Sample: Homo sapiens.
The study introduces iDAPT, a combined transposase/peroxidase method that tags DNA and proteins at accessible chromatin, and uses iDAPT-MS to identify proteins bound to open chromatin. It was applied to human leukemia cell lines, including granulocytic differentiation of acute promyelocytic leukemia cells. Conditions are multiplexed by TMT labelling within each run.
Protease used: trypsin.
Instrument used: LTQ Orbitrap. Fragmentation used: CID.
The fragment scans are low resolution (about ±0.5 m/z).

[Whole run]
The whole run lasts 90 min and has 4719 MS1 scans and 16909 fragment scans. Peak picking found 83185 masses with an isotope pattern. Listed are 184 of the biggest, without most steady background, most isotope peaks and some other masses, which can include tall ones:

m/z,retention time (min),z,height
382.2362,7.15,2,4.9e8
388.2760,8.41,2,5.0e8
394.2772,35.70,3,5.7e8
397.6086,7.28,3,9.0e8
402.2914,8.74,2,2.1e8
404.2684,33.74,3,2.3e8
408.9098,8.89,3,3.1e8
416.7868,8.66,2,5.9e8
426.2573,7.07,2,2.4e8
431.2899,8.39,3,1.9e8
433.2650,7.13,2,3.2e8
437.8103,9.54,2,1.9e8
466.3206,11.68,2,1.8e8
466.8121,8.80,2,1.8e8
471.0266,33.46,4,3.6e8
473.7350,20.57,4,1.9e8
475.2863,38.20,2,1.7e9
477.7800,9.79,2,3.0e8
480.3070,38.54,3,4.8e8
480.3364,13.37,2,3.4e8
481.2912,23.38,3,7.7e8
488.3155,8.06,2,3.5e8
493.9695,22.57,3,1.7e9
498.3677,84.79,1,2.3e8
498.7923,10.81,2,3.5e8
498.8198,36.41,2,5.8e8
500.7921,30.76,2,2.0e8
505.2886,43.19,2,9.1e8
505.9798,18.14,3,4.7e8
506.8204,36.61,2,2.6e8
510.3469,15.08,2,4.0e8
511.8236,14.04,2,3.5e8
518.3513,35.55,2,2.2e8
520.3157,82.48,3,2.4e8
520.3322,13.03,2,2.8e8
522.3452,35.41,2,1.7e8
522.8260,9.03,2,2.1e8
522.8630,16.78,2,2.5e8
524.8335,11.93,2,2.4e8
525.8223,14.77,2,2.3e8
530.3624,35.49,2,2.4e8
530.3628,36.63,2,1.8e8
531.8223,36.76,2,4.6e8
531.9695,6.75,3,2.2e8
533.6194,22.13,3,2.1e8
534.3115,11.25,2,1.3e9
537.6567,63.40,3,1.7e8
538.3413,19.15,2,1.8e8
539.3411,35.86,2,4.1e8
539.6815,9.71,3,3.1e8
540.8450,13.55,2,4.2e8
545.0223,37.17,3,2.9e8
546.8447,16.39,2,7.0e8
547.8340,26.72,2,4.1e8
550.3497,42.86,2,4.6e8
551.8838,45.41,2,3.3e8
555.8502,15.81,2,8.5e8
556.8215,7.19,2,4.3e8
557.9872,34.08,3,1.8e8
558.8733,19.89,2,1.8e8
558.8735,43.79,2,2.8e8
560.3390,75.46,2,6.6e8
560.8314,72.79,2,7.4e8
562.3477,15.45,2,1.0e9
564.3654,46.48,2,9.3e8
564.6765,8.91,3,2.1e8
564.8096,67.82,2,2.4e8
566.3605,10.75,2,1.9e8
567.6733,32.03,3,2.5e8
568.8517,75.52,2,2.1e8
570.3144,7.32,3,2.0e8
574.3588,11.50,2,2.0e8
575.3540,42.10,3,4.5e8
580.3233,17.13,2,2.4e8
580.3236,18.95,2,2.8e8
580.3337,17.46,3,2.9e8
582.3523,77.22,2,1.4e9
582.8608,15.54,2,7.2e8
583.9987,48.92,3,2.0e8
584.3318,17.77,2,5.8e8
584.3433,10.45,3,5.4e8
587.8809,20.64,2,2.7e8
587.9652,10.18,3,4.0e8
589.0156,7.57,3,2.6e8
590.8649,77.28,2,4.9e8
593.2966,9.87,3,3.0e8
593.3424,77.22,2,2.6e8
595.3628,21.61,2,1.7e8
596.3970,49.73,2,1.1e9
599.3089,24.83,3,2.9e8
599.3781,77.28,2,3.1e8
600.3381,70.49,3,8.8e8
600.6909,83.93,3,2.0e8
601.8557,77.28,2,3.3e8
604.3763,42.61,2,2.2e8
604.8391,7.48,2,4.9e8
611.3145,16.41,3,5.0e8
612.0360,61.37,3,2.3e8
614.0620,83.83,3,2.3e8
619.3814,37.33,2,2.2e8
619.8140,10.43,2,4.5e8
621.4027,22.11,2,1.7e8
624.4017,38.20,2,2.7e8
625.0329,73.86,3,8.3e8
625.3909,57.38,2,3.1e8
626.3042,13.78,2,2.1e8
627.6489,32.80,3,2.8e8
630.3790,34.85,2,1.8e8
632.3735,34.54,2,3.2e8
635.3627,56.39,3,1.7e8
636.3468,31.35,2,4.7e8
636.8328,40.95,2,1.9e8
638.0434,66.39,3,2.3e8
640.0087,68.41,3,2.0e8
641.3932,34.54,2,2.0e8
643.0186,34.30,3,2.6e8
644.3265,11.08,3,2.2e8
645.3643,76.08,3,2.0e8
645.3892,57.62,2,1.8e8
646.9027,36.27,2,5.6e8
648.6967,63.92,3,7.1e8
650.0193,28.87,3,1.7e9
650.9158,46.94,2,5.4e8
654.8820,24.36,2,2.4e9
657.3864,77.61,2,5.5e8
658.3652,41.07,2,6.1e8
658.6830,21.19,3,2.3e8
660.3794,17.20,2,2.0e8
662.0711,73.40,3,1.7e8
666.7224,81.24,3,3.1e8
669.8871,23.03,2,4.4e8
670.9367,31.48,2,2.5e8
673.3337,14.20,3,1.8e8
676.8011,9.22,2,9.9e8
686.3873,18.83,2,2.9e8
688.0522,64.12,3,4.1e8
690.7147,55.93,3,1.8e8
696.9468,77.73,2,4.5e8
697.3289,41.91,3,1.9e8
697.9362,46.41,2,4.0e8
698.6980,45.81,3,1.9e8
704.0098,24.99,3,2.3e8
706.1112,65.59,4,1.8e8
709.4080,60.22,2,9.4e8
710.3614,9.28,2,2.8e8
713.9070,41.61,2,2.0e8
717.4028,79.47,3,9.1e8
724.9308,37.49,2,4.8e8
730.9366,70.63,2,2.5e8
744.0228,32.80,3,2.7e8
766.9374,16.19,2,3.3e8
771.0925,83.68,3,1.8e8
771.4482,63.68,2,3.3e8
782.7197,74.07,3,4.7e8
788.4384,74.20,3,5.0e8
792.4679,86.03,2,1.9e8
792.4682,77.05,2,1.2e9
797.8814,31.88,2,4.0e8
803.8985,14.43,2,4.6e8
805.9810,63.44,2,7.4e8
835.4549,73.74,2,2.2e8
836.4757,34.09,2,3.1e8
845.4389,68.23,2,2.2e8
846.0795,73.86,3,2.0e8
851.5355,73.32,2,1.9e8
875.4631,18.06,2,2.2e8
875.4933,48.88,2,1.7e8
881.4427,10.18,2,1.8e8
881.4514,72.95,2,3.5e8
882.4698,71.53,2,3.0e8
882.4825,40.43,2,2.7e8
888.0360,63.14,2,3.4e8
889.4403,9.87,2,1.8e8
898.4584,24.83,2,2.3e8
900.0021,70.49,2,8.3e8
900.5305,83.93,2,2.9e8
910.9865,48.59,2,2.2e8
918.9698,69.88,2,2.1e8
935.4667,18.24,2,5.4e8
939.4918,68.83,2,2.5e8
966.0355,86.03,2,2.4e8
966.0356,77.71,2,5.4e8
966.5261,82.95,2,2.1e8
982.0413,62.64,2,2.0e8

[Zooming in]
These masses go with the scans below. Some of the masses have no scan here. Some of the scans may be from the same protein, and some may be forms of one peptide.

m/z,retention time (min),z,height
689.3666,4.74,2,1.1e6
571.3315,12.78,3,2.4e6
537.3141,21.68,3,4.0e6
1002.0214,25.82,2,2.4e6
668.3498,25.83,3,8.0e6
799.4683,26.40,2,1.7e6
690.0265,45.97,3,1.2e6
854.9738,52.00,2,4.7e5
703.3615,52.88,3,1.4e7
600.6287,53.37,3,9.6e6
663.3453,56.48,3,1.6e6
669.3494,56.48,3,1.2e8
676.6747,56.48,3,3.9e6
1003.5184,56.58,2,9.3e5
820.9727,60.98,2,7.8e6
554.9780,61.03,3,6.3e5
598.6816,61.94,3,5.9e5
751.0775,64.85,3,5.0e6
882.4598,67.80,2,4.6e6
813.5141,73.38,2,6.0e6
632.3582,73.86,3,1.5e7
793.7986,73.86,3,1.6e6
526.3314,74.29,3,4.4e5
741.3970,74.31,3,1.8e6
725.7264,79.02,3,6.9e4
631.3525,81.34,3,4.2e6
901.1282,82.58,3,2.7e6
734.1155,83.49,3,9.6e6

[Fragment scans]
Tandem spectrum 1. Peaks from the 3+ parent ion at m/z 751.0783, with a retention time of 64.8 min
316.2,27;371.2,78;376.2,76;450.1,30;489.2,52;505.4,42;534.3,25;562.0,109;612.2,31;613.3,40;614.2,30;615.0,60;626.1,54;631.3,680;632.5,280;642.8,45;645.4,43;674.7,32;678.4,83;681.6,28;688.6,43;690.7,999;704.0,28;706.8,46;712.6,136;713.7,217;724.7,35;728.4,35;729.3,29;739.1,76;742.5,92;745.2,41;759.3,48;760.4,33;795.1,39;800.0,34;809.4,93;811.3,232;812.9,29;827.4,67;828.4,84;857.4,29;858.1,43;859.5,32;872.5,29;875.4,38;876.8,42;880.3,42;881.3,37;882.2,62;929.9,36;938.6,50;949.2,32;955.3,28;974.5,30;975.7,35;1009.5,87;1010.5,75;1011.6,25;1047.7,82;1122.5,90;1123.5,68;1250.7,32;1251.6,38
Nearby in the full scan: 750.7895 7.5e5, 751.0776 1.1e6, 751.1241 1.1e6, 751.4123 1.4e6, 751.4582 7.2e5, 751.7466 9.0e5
Assigned peaks: 376.2 [y_1] | 534.3 [y_3] | 631.3 [y_4] | 316.2 [y_4++] | 759.3 [y_5] | 872.5 [y_6] | 809.4 [b_5] | 1009.5 [b_7] | 1122.5 [b_8] | 562.0 [b_8++] | 1250.7 [b_9] | 690.7 [b_10++] | 811.3 [b_12++] | 859.5 [b_13++] | 632.5 [y_4 13C] | 1123.5 [b_8 13C]
Assignment: (+229.16)-YSDTIAELQELQPSAK(+229.16) (prob. 99%)
Protein: Citron Rho-interacting kinase (CIT, O14578)

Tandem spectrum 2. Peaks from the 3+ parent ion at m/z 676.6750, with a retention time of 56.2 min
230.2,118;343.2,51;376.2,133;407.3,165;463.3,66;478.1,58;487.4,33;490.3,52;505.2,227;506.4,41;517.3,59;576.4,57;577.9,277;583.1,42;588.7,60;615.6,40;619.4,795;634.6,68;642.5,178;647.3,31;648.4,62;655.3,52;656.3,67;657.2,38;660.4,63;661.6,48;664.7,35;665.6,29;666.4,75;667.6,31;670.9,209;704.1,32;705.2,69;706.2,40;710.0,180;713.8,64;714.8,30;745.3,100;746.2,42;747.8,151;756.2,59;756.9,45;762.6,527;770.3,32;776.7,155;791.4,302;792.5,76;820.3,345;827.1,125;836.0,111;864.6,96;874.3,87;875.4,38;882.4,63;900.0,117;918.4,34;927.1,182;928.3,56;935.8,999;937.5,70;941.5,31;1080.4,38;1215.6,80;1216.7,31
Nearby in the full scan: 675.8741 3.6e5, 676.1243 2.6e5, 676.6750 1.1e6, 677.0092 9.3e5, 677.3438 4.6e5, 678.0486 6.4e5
Assigned peaks: 376.2 [y_1] | 505.2 [y_2] | 791.4 [y_5] | 577.9 [y_8++] | 642.5 [y_9++] | 756.2 [y_11++] | 864.6 [y_13++] | 517.3 [b_3] | 745.3 [b_5] | 874.3 [b_6] | 619.4 [b_9++] | 762.6 [b_12++] | 827.1 [b_13++] | 747.8 [y_11-NH3++ or y_11-H2O++] | 670.9 [p-H2O+++] | 506.4 [y_2 13C] | 746.2 [b_5 13C] | 792.5 [y_5 13C] | 875.4 [b_6 13C]
Assignment: (+229.16)-ASEVEEILDGNDEK(+229.16), carrying a sodium ion in place of a proton (+21.982 Da) at an undetermined site (prob. 90%)
Protein: SWI/SNF-related matrix-associated actin-dependent regulator of chromatin subfamily B member 1 (SMARCB1, Q12824)

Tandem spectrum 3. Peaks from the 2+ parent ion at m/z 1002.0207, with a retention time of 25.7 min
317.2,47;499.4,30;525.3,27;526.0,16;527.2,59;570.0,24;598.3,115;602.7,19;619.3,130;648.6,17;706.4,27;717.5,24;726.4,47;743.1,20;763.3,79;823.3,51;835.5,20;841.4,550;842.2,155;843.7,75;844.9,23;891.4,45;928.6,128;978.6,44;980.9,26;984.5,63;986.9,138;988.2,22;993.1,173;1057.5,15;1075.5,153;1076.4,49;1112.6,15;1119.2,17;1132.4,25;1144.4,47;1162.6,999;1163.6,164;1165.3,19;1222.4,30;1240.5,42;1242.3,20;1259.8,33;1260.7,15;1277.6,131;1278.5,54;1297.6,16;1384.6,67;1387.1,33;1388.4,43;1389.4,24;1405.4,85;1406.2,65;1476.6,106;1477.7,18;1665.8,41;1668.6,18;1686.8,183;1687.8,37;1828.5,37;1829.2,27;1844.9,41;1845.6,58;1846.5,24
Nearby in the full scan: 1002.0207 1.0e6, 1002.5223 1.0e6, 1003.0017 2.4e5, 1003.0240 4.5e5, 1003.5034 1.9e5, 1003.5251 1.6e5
Assigned peaks: 619.3 [y_5] | 706.4 [y_6] | 763.3 [y_7] | 891.4 [y_8] | 978.6 [y_9] | 1075.5 [y_10] | 1162.6 [y_11] | 1277.6 [y_12] | 1405.4 [y_13] | 1476.6 [y_14] | 1686.8 [y_16] | 317.2 [b_1] | 527.2 [b_3] | 598.3 [b_4] | 726.4 [b_5] | 841.4 [b_6] | 1240.5 [b_10] | 1297.6 [b_11] | 1384.6 [b_12] | 1665.8 [b_15] | 1057.5 [y_10-H2O] | 1144.4 [y_11-H2O] | 823.3 [b_6-H2O] | 1222.4 [b_10-H2O] | 499.4 [a_3] | 993.1 [p-H2O++] | 842.2 [b_6 13C] | 1076.4 [y_10 13C] | 1163.6 [y_11 13C] | 1278.5 [y_12 13C] | 1477.7 [y_14 13C] | 1687.8 [y_16 13C]
Assignment: (+229.16)-SPLAQDSPSQGSPALYR (prob. 99%)
Protein: Cell division cycle-associated protein 2 (CDCA2, Q69YH5)

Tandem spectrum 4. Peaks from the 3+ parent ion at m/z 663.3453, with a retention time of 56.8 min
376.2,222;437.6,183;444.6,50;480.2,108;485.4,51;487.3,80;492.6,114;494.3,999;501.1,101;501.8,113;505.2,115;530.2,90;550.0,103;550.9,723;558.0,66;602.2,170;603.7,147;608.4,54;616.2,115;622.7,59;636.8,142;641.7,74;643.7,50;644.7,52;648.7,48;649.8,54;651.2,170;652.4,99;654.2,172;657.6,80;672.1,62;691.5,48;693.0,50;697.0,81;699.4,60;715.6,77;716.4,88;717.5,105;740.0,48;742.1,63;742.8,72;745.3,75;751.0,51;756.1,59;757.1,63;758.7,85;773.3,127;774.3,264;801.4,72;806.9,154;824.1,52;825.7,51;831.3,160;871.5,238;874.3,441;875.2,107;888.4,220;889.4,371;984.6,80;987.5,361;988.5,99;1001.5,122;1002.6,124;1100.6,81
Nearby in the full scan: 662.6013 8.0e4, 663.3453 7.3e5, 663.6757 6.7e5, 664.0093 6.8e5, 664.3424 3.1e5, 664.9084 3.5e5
Against scan 2, the neutral mass is about 39.99 Da lighter. Recurring here: scan 2's b_5, b_6, y_1 and y_2. Moved by the same mass, divided by the ion's charge: that scan's b_13++ to 806.9, y_9++ to 622.7.
Assigned peaks: 376.2 [y_1] | 505.2 [y_2] | 602.2 [y_3] | 716.4 [y_4] | 773.3 [y_5] | 888.4 [y_6] | 444.6 [y_6++] | 1001.5 [y_7] | 501.1 [y_7++] | 622.7 [y_9++] | 616.2 [b_4] | 745.3 [b_5] | 874.3 [b_6] | 987.5 [b_7] | 494.3 [b_7++] | 1100.6 [b_8] | 550.9 [b_8++] | 608.4 [b_9++] | 636.8 [b_10++] | 806.9 [b_13++] | 875.2 [b_6 13C] | 988.5 [b_7 13C]
Assignment: (+229.16)-ASEVEEILDGND(-18.01)EK(+229.16) (prob. 65%); (+229.16)-ASEVEEILDGNDE(-18.01)K(+229.16) (prob. 25%)
Protein: SWI/SNF-related matrix-associated actin-dependent regulator of chromatin subfamily B member 1 (SMARCB1, Q12824)

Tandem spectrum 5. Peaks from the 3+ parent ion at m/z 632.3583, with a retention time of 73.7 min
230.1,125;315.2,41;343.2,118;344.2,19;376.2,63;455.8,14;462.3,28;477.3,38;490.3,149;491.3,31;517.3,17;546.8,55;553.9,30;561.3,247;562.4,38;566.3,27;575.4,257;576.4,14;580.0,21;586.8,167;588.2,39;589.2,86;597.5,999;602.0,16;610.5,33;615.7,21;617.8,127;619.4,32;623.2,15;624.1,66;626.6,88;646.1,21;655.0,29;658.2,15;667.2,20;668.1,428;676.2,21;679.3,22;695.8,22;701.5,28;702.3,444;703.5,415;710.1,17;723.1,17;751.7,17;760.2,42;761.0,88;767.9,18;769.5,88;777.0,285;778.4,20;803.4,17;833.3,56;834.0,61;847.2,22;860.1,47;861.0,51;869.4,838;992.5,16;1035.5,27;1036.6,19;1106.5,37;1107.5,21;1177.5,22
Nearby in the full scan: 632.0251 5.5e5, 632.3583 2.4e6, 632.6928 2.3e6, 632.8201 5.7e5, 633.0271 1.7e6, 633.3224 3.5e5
Assigned peaks: none made
Assignment: no peptide assigned

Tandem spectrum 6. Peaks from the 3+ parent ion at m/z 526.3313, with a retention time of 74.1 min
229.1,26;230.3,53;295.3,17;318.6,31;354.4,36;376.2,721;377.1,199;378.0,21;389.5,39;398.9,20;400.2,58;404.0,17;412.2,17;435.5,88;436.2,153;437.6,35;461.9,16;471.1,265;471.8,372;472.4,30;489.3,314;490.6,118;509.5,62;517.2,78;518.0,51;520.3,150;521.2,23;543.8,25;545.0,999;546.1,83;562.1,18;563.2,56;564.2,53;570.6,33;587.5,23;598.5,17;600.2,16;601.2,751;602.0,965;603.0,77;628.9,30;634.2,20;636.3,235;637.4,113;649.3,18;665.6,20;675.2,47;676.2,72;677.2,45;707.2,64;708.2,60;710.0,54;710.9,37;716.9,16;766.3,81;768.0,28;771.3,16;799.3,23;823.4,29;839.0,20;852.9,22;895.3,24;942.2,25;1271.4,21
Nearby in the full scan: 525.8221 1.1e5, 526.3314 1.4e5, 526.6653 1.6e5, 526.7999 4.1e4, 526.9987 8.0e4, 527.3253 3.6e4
Assigned peaks: 376.2 [y_1] | 489.3 [y_2] | 636.3 [y_3] | 318.6 [y_3++] | 707.2 [y_4] | 354.4 [y_4++] | 799.3 [b_6] | 400.2 [b_6++] | 436.2 [b_7++] | 471.8 [b_8++] | 545.0 [b_9++] | 601.2 [b_10++] | 520.3 [p-H2O+++] | 377.1 [y_1 13C] | 637.4 [y_3 13C]
Assignment: (+229.16)-LASLNAAAFLK(+229.16) (prob. 98%)
Protein: Bromo adjacent homology domain-containing 1 protein (BAHD1, Q8TBE0)

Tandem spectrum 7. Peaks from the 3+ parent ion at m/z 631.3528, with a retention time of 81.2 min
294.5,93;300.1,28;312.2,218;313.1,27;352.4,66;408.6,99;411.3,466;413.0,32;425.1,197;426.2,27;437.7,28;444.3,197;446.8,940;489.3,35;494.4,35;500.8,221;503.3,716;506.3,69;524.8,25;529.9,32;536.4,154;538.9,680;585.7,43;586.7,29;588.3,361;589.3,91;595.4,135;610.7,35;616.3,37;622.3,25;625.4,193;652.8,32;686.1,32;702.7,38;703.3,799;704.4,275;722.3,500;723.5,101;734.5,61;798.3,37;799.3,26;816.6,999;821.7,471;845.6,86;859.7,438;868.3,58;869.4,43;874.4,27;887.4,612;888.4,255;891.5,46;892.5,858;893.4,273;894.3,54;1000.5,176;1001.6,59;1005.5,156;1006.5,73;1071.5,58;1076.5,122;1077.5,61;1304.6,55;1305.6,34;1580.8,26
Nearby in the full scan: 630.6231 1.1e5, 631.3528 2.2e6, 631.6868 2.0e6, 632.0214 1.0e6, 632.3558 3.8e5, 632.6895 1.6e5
Assigned peaks: 312.2 [y_2] | 425.1 [y_3] | 588.3 [y_4] | 294.5 [y_4++] | 703.3 [y_5] | 408.6 [y_6++] | 887.4 [y_7] | 444.3 [y_7++] | 1000.5 [y_8] | 1071.5 [y_9] | 536.4 [y_9++] | 585.7 [y_10++] | 506.3 [b_2] | 722.3 [b_4] | 411.3 [b_5++] | 892.5 [b_6] | 446.8 [b_6++] | 1005.5 [b_7] | 503.3 [b_7++] | 1076.5 [b_8] | 538.9 [b_8++] | 595.4 [b_9++] | 1304.6 [b_10] | 652.8 [b_10++] | 734.5 [b_11++] | 1580.8 [b_12] | 859.7 [b_13++] | 798.3 [y_6-H2O] | 874.4 [b_6-H2O] | 529.9 [b_8-H2O++] | 500.8 [y_8++ or y_13+++] | 625.4 [p-H2O+++] | 426.2 [y_3 13C] | 589.3 [y_4 13C] | 704.4 [y_5 13C] | 723.5 [b_4 13C] | 888.4 [y_7 13C] | 893.4 [b_6 13C] | 1001.6 [y_8 13C] | 1006.5 [b_7 13C] | 1077.5 [b_8 13C] | 1305.6 [b_10 13C]
Assignment: (+229.16)-YISEVALALDYLHR (prob. 99%)
Protein: Serine/threonine-protein kinase greatwall (MASTL, Q96GX5)

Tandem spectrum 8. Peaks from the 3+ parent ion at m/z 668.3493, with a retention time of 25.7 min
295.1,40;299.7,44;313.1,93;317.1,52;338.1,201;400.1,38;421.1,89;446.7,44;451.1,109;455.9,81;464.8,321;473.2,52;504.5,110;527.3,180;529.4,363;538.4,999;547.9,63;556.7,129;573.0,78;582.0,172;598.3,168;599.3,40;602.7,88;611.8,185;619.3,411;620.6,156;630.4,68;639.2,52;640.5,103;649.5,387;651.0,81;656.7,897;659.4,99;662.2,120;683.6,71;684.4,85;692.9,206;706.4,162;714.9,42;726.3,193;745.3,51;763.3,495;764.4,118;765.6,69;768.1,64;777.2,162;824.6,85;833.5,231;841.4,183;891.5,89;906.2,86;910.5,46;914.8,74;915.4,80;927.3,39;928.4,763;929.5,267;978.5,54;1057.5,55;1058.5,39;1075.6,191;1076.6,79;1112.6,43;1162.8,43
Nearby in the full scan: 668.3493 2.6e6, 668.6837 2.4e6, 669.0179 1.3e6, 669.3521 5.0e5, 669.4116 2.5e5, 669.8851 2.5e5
The same neutral mass as scan 3, at another charge and at about the same time. Recurring here: scan 3's b_5, b_6, y_5, y_6, y_7, y_8, y_9 and y_10.
Assigned peaks: 338.1 [y_2] | 451.1 [y_3] | 619.3 [y_5] | 706.4 [y_6] | 763.3 [y_7] | 891.5 [y_8] | 446.7 [y_8++] | 978.5 [y_9] | 1075.6 [y_10] | 538.4 [y_10++] | 582.0 [y_11++] | 639.2 [y_12++] | 317.1 [b_1] | 527.3 [b_3] | 598.3 [b_4] | 726.3 [b_5] | 841.4 [b_6] | 928.4 [b_7] | 464.8 [b_7++] | 1112.6 [b_9] | 556.7 [b_9++] | 620.6 [b_10++] | 649.5 [b_11++] | 692.9 [b_12++] | 777.2 [b_14++] | 833.5 [b_15++] | 745.3 [y_7-H2O] | 1057.5 [y_10-H2O] | 529.4 [y_10-H2O++] | 630.4 [y_12-H2O++] | 910.5 [b_7-H2O] | 504.5 [b_8-H2O++] | 611.8 [b_10-H2O++] | 599.3 [b_4 13C] | 764.4 [y_7 13C] | 929.5 [b_7 13C] | 1058.5 [y_10-H2O 13C] | 1076.6 [y_10 13C]
Assignment: (+229.16)-SPLAQDSPSQGSPALYR (prob. 99%)
Protein: Cell division cycle-associated protein 2 (CDCA2, Q69YH5)

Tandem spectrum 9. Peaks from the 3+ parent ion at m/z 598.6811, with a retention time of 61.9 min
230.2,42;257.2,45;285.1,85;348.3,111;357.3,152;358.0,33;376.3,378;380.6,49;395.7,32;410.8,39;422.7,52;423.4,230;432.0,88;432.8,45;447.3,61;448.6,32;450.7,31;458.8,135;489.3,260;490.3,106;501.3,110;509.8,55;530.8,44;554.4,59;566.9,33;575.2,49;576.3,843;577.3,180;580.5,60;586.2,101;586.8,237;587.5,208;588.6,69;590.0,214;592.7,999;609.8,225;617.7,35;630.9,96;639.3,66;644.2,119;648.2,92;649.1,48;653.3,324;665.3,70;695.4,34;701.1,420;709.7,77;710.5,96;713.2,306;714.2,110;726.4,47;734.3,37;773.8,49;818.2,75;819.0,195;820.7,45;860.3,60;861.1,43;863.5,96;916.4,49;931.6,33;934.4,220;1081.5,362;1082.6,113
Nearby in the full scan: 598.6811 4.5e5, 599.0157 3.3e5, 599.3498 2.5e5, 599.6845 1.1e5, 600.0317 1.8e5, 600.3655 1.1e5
Assigned peaks: 376.3 [y_1] | 489.3 [y_2] | 576.3 [y_3] | 713.2 [y_4] | 357.3 [y_4++] | 860.3 [y_5] | 931.6 [y_6] | 509.8 [y_7++] | 726.4 [y_11++] | 501.3 [b_3] | 863.5 [b_6] | 934.4 [b_7] | 1081.5 [b_8] | 609.8 [b_9++] | 653.3 [b_10++] | 709.7 [b_11++] | 695.4 [y_4-H2O] | 423.4 [b_6-H2O++] | 458.8 [b_7-H2O++] | 644.2 [b_10-H2O++] | 701.1 [b_11-H2O++] | 432.0 [y_9+++ or b_6++] | 592.7 [p-H2O+++] | 490.3 [y_2 13C] | 577.3 [y_3 13C] | 714.2 [y_4 13C] | 1082.6 [b_8 13C]
Assignment: (+229.16)-ISAFQSAFHSIK(+229.16) (prob. 99%)
Protein: Cell division cycle-associated protein 2 (CDCA2, Q69YH5)

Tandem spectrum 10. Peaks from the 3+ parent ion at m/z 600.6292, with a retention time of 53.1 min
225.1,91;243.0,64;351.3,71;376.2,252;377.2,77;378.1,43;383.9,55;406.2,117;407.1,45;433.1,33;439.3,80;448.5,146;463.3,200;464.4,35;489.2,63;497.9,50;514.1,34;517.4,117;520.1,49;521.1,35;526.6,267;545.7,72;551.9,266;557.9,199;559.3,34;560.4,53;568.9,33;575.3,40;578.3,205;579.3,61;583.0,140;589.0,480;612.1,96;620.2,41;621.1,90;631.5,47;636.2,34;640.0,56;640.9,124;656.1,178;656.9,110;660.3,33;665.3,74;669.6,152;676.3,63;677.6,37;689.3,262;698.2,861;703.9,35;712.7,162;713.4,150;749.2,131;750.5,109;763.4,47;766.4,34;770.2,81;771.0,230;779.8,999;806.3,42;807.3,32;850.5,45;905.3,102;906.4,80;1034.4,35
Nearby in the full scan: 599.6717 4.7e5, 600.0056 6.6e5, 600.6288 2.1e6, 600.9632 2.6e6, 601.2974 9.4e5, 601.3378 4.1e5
Assigned peaks: 376.2 [y_1] | 463.3 [y_2] | 578.3 [y_3] | 665.3 [y_4] | 766.4 [y_5] | 448.5 [y_6++] | 497.9 [y_7++] | 526.6 [y_8++] | 583.0 [y_9++] | 698.2 [y_11++] | 779.8 [y_12++] | 243.0 [b_2] | 406.2 [b_3] | 636.2 [b_5] | 749.2 [b_6] | 806.3 [b_7] | 905.3 [b_8] | 1034.4 [b_9] | 612.1 [b_11++] | 669.6 [b_12++] | 712.7 [b_13++] | 560.4 [y_3-H2O] | 225.1 [b_2-H2O] | 559.3 [b_10-H2O++] | 660.3 [b_12-H2O++] | 517.4 [y_8-H2O++ or b_9++] | 689.3 [y_11-NH3++ or y_11-H2O++] | 377.2 [y_1 13C] | 407.1 [b_3 13C] | 464.4 [y_2 13C] | 579.3 [y_3 13C]
Assignment: (+42.01)-SLYDDLGVETSDSK(+229.16) (prob. 99%)
Protein: Splicing factor 45 (RBM17, Q96I25)

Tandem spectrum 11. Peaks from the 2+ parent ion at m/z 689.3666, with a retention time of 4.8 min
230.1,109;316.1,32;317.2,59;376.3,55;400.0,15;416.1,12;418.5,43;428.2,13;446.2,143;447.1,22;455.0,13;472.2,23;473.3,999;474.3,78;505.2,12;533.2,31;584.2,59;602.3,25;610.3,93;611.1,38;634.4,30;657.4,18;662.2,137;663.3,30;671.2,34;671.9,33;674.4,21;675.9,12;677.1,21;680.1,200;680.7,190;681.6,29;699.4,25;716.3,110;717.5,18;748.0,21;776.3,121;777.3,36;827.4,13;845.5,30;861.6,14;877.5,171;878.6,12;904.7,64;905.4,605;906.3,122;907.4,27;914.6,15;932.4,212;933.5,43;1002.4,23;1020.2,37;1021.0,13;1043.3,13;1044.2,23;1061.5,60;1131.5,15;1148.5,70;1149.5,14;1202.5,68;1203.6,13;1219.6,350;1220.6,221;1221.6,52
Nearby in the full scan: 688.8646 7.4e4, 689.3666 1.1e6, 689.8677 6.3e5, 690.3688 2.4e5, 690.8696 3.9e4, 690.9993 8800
Assigned peaks: 376.3 [y_1] | 473.3 [y_2] | 602.3 [y_3] | 716.3 [y_4] | 845.5 [y_5] | 932.4 [y_6] | 1061.5 [y_7] | 317.2 [b_1] | 446.2 [b_2] | 533.2 [b_3] | 662.2 [b_4] | 776.3 [b_5] | 905.4 [b_6] | 1002.4 [b_7] | 584.2 [y_3-H2O] | 699.4 [y_4-NH3] | 428.2 [b_2-H2O] | 680.1 [p-H2O++] | 447.1 [b_2 13C] | 474.3 [y_2 13C] | 663.3 [b_4 13C] | 777.3 [b_5 13C] | 906.3 [b_6 13C] | 933.5 [y_6 13C]
Assignment: (+229.16)-SESENEPK(+229.16) (prob. 99%)
Protein: Cell division cycle-associated protein 2 (CDCA2, Q69YH5)

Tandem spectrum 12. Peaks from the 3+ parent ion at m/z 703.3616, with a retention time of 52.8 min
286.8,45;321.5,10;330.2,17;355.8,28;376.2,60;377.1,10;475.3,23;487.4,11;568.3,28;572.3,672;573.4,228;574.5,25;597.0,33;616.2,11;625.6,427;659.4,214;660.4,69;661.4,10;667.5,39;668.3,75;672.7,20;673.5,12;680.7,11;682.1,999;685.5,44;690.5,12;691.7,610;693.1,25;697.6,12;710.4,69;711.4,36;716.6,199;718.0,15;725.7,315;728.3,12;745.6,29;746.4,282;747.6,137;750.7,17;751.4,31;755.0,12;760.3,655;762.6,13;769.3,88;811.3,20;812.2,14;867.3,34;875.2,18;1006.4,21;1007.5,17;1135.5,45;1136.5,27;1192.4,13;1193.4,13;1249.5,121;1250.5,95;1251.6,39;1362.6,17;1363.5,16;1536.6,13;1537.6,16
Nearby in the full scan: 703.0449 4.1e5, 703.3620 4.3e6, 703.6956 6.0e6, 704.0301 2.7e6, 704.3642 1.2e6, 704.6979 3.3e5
Assigned peaks: 376.2 [y_1] | 475.3 [y_2] | 572.3 [y_3] | 286.8 [y_3++] | 659.4 [y_4] | 746.4 [y_5] | 760.3 [b_4] | 1006.4 [b_6] | 1135.5 [b_7] | 568.3 [b_7++] | 597.0 [b_8++] | 1249.5 [b_9] | 625.6 [b_9++] | 1362.6 [b_10] | 682.1 [b_10++] | 725.7 [b_11++] | 769.3 [b_12++] | 867.3 [b_14++] | 672.7 [b_10-H2O++] | 716.6 [b_11-H2O++] | 377.1 [y_1 13C] | 573.4 [y_3 13C] | 660.4 [y_4 13C] | 747.6 [y_5 13C] | 1136.5 [b_7 13C] | 1250.5 [b_9 13C] | 1363.5 [b_10 13C]
Assignment: (+229.16)-NWTEDMEGGISSPVK(+229.16) (prob. 99%)
Protein: Nuclear factor 1 C-type (NFIC, P08651)

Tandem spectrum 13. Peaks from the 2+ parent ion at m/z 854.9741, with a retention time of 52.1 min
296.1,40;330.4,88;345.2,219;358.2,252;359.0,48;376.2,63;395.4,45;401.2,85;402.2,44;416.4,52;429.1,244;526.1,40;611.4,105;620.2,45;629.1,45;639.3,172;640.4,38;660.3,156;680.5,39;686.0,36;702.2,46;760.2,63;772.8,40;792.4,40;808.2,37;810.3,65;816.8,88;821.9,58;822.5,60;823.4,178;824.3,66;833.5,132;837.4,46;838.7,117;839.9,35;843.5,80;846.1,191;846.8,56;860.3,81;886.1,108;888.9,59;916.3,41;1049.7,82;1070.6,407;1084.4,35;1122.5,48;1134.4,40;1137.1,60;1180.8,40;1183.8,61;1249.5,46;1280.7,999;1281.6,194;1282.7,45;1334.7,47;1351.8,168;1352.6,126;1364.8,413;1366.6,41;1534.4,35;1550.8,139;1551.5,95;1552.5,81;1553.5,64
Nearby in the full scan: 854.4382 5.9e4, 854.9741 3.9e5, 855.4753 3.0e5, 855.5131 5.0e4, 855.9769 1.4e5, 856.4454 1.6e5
Assigned peaks: 345.2 [y_3] | 660.3 [y_6] | 395.4 [y_7++] | 1070.6 [y_10] | 1280.7 [y_12] | 1351.8 [y_13] | 358.2 [b_1] | 429.1 [b_2] | 526.1 [b_3] | 639.3 [b_4] | 823.4 [b_6] | 1049.7 [b_8] | 1249.5 [b_10] | 1364.8 [b_11] | 1334.7 [y_13-NH3] | 330.4 [a_1] | 401.2 [a_2] | 611.4 [a_4] | 846.1 [p-H2O++] | 359.0 [b_1 13C] | 640.4 [b_4 13C] | 824.3 [b_6 13C] | 1281.6 [y_12 13C] | 1352.6 [y_13 13C]
Assignment: (+229.16)-QAPLPSPESLDLGR (prob. 99%)
Protein: Nuclear factor of activated T-cells, cytoplasmic 3 (NFATC3, Q12968)

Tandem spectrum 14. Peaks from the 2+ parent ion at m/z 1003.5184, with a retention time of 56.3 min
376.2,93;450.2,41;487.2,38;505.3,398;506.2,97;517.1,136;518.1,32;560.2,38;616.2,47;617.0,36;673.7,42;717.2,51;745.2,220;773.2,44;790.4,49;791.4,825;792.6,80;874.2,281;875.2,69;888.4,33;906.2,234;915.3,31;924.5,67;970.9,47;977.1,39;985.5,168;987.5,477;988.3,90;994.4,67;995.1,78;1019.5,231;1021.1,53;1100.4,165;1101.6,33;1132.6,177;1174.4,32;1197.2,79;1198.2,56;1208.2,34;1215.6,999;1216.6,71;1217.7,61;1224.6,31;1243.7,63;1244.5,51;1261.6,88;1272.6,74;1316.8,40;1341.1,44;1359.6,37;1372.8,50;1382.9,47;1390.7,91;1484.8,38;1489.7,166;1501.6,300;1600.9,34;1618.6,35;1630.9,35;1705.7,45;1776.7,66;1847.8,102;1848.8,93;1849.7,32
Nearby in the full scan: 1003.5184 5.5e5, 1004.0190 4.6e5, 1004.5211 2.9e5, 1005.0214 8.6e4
Compared with scan 2, the neutral mass is about 21.98 Da lighter. Recurring here: that scan's b_3, b_5, b_6, y_1, y_2 and y_5.
Assigned peaks: 376.2 [y_1] | 505.3 [y_2] | 791.4 [y_5] | 906.2 [y_6] | 1019.5 [y_7] | 1132.6 [y_8] | 1261.6 [y_9] | 1390.7 [y_10] | 1489.7 [y_11] | 1618.6 [y_12] | 1705.7 [y_13] | 517.1 [b_3] | 616.2 [b_4] | 745.2 [b_5] | 874.2 [b_6] | 987.5 [b_7] | 1100.4 [b_8] | 1215.6 [b_9] | 1272.6 [b_10] | 1501.6 [b_12] | 1630.9 [b_13] | 487.2 [y_2-H2O] | 773.2 [y_5-H2O] | 888.4 [y_6-H2O] | 1243.7 [y_9-H2O] | 1372.8 [y_10-H2O] | 1600.9 [y_12-H2O] | 1484.8 [b_12-NH3] | 994.4 [p-H2O++] | 506.2 [y_2 13C] | 518.1 [b_3 13C] | 792.6 [y_5 13C] | 875.2 [b_6 13C] | 988.3 [b_7 13C] | 1101.6 [b_8 13C] | 1216.6 [b_9 13C]
Assignment: (+229.16)-ASEVEEILDGNDEK(+229.16) (prob. 99%)
Protein: SWI/SNF-related matrix-associated actin-dependent regulator of chromatin subfamily B member 1 (SMARCB1, Q12824)

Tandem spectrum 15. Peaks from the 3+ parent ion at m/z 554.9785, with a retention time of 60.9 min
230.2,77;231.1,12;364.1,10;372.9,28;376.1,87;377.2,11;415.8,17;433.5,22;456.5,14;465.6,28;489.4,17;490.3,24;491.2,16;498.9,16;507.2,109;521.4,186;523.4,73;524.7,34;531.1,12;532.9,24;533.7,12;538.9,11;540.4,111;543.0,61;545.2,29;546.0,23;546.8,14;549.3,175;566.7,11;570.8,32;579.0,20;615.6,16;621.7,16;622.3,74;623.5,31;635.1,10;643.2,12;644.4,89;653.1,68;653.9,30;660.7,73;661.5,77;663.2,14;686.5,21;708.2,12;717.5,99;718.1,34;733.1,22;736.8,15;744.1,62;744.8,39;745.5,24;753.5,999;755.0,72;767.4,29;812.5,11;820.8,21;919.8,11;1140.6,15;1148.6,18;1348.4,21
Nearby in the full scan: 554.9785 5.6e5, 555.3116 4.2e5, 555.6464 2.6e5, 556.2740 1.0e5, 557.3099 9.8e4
Assigned peaks: 376.1 [y_1] | 523.4 [y_2] | 622.3 [y_3] | 660.7 [y_10++] | 686.5 [b_5] | 521.4 [b_8++] | 1140.6 [b_9] | 570.8 [b_9++] | 644.4 [b_10++] | 549.3 [p-H2O+++] | 377.2 [y_1 13C] | 623.5 [y_3 13C]
Assignment: (+229.16)-IGQGTFGEVFK(+229.16) with a sodium ion in place of a proton (+21.982 Da); the site is not settled (prob. 90%)
Protein: Cyclin-dependent kinase 9 (CDK9, P50750)

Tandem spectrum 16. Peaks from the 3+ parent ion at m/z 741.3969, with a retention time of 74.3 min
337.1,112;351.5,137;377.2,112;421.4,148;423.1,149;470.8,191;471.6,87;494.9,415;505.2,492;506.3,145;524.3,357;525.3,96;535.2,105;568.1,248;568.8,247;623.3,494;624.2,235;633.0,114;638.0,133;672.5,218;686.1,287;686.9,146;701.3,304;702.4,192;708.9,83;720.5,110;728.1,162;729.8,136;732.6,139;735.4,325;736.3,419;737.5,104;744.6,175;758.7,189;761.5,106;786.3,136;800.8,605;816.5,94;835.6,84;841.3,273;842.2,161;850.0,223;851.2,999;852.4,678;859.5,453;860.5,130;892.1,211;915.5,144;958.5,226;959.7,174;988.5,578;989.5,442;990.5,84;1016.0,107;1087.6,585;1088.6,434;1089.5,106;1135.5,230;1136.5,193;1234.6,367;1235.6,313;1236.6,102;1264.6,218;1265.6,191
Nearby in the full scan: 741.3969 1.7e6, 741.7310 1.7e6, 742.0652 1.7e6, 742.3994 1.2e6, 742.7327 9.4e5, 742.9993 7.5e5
Assigned peaks: 423.1 [y_3] | 524.3 [y_4] | 623.3 [y_5] | 736.3 [y_6] | 851.2 [y_7] | 988.5 [y_8] | 494.9 [y_8++] | 1135.5 [y_9] | 1264.6 [y_10] | 633.0 [y_10++] | 761.5 [y_13++] | 377.2 [b_1] | 505.2 [b_2] | 701.3 [b_4] | 958.5 [b_7] | 1087.6 [b_8] | 1234.6 [b_9] | 800.8 [b_12++] | 850.0 [b_13++] | 859.5 [y_15++ or b_6] | 735.4 [p-H2O+++] | 506.3 [b_2 13C] | 525.3 [y_4 13C] | 624.2 [y_5 13C] | 989.5 [y_8 13C] | 1088.6 [b_8 13C] | 1136.5 [y_9 13C] | 1235.6 [b_9 13C] | 1265.6 [y_10 13C]
Assignment: (+229.16)-FQPVGTVEFHDLVTFTR (prob. 99%)
Protein: Immunoglobulin superfamily member 3 (IGSF3, O75054)

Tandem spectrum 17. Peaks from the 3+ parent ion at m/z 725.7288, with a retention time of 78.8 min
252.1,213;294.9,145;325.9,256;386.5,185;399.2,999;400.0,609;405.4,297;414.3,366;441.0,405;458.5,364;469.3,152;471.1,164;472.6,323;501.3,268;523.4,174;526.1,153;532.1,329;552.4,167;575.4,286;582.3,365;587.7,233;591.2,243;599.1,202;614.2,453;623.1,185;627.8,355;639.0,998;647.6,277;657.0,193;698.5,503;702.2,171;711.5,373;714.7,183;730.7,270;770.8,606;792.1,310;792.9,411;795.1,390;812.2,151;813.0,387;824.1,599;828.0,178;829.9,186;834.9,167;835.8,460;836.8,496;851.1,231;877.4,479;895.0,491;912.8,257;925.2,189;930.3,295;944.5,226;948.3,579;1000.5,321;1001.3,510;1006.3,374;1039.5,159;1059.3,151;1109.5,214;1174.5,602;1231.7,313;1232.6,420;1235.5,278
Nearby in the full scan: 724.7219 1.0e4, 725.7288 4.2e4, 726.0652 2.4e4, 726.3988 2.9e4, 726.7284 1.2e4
Assigned peaks: none made
Assignment: none found

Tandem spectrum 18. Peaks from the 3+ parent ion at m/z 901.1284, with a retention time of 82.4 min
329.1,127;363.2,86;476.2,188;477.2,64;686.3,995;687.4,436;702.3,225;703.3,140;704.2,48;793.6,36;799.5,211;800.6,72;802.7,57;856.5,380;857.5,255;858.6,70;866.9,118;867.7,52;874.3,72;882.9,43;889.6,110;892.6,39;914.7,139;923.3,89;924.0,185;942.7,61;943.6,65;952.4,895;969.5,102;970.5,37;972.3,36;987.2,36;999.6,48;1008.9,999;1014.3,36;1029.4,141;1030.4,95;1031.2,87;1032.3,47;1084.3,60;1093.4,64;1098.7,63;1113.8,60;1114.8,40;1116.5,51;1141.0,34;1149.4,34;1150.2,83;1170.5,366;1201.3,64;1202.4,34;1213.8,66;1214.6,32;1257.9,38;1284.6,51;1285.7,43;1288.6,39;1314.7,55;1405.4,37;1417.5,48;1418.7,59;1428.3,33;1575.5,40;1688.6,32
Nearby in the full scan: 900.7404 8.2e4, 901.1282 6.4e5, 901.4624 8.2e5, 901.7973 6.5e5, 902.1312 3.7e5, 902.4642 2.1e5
Assigned peaks: 363.2 [y_3] | 686.3 [y_6] | 799.5 [y_7] | 856.5 [y_8] | 969.5 [y_9] | 1098.7 [y_10] | 1284.6 [y_12] | 329.1 [b_1] | 702.3 [b_4] | 1029.4 [b_7] | 1116.5 [b_8] | 1288.6 [b_10] | 1417.5 [b_11] | 866.9 [b_14++] | 923.3 [b_15++] | 1008.9 [b_17++] | 1170.5 [b_20++] | 1213.8 [b_21++] | 892.6 [y_17-H2O++] | 914.7 [b_15-H2O++] | 476.2 [y_4 or b_2] | 952.4 [b_16++ or y_18++] | 687.4 [y_6 13C] | 800.6 [y_7 13C] | 857.5 [y_8 13C] | 970.5 [y_9 13C] | 1030.4 [b_7 13C] | 1285.7 [y_12 13C]
Assignment: (+229.16)-VFPEPTESGDEGEELGLPLLSTR (prob. 99%)
Protein: Telomerase Cajal body protein 1 (WRAP53, Q9BUR4)

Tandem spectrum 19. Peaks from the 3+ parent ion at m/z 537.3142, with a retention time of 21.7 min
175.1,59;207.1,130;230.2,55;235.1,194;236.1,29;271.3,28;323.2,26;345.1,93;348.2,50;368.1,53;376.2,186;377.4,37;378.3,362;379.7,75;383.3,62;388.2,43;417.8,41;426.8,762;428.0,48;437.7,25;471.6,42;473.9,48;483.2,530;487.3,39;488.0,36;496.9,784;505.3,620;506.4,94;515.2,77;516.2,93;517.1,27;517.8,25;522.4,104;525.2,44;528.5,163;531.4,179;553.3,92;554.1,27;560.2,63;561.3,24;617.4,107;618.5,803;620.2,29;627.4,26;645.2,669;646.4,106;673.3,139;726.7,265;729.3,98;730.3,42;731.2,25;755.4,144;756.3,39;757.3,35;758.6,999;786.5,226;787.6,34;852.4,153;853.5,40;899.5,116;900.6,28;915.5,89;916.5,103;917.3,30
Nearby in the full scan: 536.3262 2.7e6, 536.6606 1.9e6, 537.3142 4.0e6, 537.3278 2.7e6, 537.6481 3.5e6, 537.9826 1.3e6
Assigned peaks: 376.2 [y_1] | 505.3 [y_2] | 618.5 [y_3] | 755.4 [y_4] | 378.3 [y_4++] | 852.4 [y_5] | 426.8 [y_5++] | 483.2 [y_6++] | 388.2 [b_2] | 516.2 [b_3] | 645.2 [b_4] | 758.6 [b_5] | 379.7 [b_5++] | 496.9 [b_7++] | 553.3 [b_8++] | 487.3 [y_2-H2O] | 627.4 [b_4-H2O] | 531.4 [p-H2O+++] | 377.4 [y_1 13C] | 506.4 [y_2 13C] | 517.1 [b_3 13C] | 646.4 [b_4 13C] | 756.3 [y_4 13C] | 853.5 [y_5 13C]
Assignment: (+229.16)-SAQELPHIEK(+229.16) (prob. 99%)
Protein: Nuclear factor of activated T-cells, cytoplasmic 3 (NFATC3, Q12968)

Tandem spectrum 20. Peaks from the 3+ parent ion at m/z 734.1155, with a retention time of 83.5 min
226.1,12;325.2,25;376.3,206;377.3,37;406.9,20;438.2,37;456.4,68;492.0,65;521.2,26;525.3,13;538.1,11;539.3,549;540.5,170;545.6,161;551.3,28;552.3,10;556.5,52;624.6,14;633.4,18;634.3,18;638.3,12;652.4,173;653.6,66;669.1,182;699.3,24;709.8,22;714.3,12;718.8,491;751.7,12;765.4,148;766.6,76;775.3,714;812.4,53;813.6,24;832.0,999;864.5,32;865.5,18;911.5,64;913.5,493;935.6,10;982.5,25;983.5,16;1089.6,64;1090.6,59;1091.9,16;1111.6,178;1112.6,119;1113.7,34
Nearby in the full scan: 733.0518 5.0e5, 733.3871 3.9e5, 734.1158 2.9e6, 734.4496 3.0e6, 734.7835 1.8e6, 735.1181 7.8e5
Assigned peaks: 376.3 [y_1] | 539.3 [y_2] | 652.4 [y_3] | 765.4 [y_4] | 864.5 [y_5] | 1089.6 [y_8] | 545.6 [y_8++] | 699.3 [b_4] | 812.4 [b_5] | 911.5 [b_6] | 982.5 [b_7] | 1111.6 [b_8] | 556.5 [b_8++] | 669.1 [b_11++] | 718.8 [b_12++] | 775.3 [b_13++] | 913.5 [b_15++] | 521.2 [y_2-H2O] | 377.3 [y_1 13C] | 540.5 [y_2 13C] | 653.6 [y_3 13C] | 766.6 [y_4 13C] | 813.6 [b_5 13C] | 865.5 [y_5 13C] | 983.5 [b_7 13C] | 1112.6 [b_8 13C]
Assignment: (+229.16)-IEQVIVAEPGAVLLYK(+229.16) (prob. 99%)
Protein: Conserved oligomeric Golgi complex subunit 6 (COG6, Q9Y2V7)

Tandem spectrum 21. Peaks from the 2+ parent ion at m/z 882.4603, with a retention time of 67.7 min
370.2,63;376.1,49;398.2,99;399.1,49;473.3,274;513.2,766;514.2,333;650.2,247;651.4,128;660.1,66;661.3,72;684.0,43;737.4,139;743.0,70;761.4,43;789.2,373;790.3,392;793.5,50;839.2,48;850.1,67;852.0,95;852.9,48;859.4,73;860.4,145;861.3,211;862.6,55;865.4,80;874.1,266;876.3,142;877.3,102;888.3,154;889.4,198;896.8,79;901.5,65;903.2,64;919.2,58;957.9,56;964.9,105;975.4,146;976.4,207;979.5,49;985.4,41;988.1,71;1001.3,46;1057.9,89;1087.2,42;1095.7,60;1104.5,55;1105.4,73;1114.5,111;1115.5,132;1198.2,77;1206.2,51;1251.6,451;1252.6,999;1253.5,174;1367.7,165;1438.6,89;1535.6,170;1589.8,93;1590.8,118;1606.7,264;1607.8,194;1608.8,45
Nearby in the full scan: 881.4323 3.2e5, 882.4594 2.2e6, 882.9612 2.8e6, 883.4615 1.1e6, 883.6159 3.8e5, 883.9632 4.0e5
Assigned peaks: 650.2 [y_5] | 876.3 [y_7] | 975.4 [y_8] | 1104.5 [y_9] | 1251.6 [y_10] | 398.2 [b_2] | 513.2 [b_3] | 660.1 [b_4] | 789.2 [b_5] | 888.3 [b_6] | 985.4 [b_7] | 1114.5 [b_8] | 1589.8 [b_12] | 859.4 [y_7-NH3] | 370.2 [a_2] | 860.4 [a_6] | 514.2 [b_3 13C] | 651.4 [y_5 13C] | 877.3 [y_7 13C]
Assignment: (+229.16)-PADFEVPETFLNR (prob. 99%)
Protein: Nucleolar protein 9 (NOP9, Q86U38)

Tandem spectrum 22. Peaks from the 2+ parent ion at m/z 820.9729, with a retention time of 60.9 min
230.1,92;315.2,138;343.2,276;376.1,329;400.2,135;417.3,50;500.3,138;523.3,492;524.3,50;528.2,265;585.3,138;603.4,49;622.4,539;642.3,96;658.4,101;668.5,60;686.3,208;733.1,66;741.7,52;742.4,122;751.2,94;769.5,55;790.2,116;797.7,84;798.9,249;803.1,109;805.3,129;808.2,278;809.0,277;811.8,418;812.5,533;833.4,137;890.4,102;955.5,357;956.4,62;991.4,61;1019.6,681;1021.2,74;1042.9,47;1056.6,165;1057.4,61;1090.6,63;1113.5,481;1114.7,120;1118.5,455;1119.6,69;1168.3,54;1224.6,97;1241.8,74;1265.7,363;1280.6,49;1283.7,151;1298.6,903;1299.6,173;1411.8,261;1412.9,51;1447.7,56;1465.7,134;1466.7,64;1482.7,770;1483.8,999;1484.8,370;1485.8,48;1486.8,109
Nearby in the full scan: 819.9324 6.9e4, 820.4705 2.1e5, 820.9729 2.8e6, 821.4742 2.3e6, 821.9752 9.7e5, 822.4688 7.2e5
Relative to scan 15, this peptide measures about 21.98 Da lighter. Shared peaks include that scan's b_5, y_1, y_2 and y_3. Shifted by that mass: that scan's b_9 to 1118.5.
Assigned peaks: 376.1 [y_1] | 523.3 [y_2] | 622.4 [y_3] | 751.2 [y_4] | 808.2 [y_5] | 955.5 [y_6] | 1056.6 [y_7] | 1113.5 [y_8] | 1241.8 [y_9] | 1298.6 [y_10] | 343.2 [b_1] | 400.2 [b_2] | 528.2 [b_3] | 585.3 [b_4] | 686.3 [b_5] | 833.4 [b_6] | 890.4 [b_7] | 1019.6 [b_8] | 1118.5 [b_9] | 1265.7 [b_10] | 1224.6 [y_9-NH3] | 1280.6 [y_10-H2O] | 668.5 [b_5-H2O] | 315.2 [a_1] | 500.3 [a_3] | 805.3 [a_6] | 991.4 [a_8] | 1090.6 [a_9] | 811.8 [p-H2O++] | 524.3 [y_2 13C] | 956.4 [y_6 13C] | 1057.4 [y_7 13C] | 1114.7 [y_8 13C] | 1119.6 [b_9 13C] | 1299.6 [y_10 13C]
Assignment: (+229.16)-IGQGTFGEVFK(+229.16) (prob. 99%)
Protein: Cyclin-dependent kinase 9 (CDK9, P50750)

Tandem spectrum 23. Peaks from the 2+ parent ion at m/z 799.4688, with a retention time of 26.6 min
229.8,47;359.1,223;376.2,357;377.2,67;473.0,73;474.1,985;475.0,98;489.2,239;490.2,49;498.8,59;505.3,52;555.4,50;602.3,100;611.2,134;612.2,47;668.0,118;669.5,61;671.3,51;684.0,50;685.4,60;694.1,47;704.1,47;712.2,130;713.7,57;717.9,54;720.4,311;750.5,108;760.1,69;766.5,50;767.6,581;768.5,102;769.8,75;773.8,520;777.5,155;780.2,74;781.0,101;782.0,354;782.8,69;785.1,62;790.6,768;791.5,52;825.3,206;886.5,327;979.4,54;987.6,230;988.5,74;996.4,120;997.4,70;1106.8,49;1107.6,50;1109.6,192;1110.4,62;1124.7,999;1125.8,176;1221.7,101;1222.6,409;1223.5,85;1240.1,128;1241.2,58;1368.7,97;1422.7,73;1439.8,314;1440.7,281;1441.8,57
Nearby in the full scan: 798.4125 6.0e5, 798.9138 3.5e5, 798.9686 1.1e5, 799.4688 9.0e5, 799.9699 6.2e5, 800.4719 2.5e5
Assigned peaks: 376.2 [y_1] | 489.2 [y_2] | 602.3 [y_3] | 773.8 [y_5] | 886.5 [y_6] | 987.6 [y_7] | 1124.7 [y_8] | 359.1 [b_1] | 474.1 [b_2] | 611.2 [b_3] | 712.2 [b_4] | 825.3 [b_5] | 996.4 [b_7] | 1109.6 [b_8] | 1222.6 [b_9] | 1107.6 [y_8-NH3] | 1221.7 [y_9-H2O] | 694.1 [b_4-H2O] | 979.4 [b_7-NH3] | 790.6 [p-H2O++] | 377.2 [y_1 13C] | 475.0 [b_2 13C] | 490.2 [y_2 13C] | 612.2 [b_3 13C] | 988.5 [y_7 13C] | 997.4 [b_7 13C] | 1110.4 [b_8 13C] | 1125.8 [y_8 13C] | 1223.5 [b_9 13C]
Assignment: (+229.16)-EDHTLGNIIK(+229.16) (prob. 99%)
Protein: DNA-directed RNA polymerase II subunit RPB11-b2 (POLR2J3, Q9H1A7) (or a close relative)

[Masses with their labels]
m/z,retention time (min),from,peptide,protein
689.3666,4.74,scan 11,(+229.16)-SESENEPK(+229.16),CDCA2
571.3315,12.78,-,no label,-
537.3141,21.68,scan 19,(+229.16)-SAQELPHIEK(+229.16),NFATC3
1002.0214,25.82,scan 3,(+229.16)-SPLAQDSPSQGSPALYR,CDCA2
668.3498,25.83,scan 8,(+229.16)-SPLAQDSPSQGSPALYR,CDCA2
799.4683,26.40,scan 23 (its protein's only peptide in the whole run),(+229.16)-EDHTLGNIIK(+229.16),POLR2J3 (or a close relative) (rests on one peptide)
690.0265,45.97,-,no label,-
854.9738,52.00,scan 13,(+229.16)-QAPLPSPESLDLGR,NFATC3
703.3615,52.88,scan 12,(+229.16)-NWTEDMEGGISSPVK(+229.16),NFIC
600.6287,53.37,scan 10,(+42.01)-SLYDDLGVETSDSK(+229.16),RBM17
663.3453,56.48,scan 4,(+229.16)-ASEVEEILDGND(-18.01)EK(+229.16) (site uncertain),SMARCB1
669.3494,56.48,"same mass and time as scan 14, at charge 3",(+229.16)-ASEVEEILDGNDEK(+229.16),SMARCB1
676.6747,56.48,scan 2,(+229.16)-ASEVEEILDGNDEK(+229.16) + a sodium ion in place of a proton (+21.982 Da) (site open),SMARCB1
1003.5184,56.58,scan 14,(+229.16)-ASEVEEILDGNDEK(+229.16),SMARCB1
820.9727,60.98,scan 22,(+229.16)-IGQGTFGEVFK(+229.16),CDK9
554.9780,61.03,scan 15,(+229.16)-IGQGTFGEVFK(+229.16) with a sodium ion in place of a proton (+21.982 Da) (unlocalised),CDK9
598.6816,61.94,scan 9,(+229.16)-ISAFQSAFHSIK(+229.16),CDCA2
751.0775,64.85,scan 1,(+229.16)-YSDTIAELQELQPSAK(+229.16),CIT
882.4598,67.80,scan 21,(+229.16)-PADFEVPETFLNR,NOP9
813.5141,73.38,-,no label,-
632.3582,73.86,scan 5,no label,-
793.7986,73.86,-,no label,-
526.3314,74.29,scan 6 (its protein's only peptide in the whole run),(+229.16)-LASLNAAAFLK(+229.16),BAHD1 (rests on one peptide)
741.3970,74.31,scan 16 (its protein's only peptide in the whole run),(+229.16)-FQPVGTVEFHDLVTFTR,IGSF3 (rests on one peptide)
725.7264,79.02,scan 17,no label,-
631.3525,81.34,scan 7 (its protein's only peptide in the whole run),(+229.16)-YISEVALALDYLHR,MASTL (rests on one peptide)
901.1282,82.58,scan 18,(+229.16)-VFPEPTESGDEGEELGLPLLSTR,WRAP53
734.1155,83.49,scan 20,(+229.16)-IEQVIVAEPGAVLLYK(+229.16),COG6

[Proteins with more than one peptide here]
- Scans 3, 8, 9 and 11: 3 peptides of Cell division cycle-associated protein 2 (CDCA2, Q69YH5). These scans cover residues 120-136, 145-156 and 698-705 of its 1023 residues.
- Scans 13 and 19: 2 peptides of Nuclear factor of activated T-cells, cytoplasmic 3 (NFATC3, Q12968). These scans cover residues 595-604 and 1058-1071 of its 1075 residues.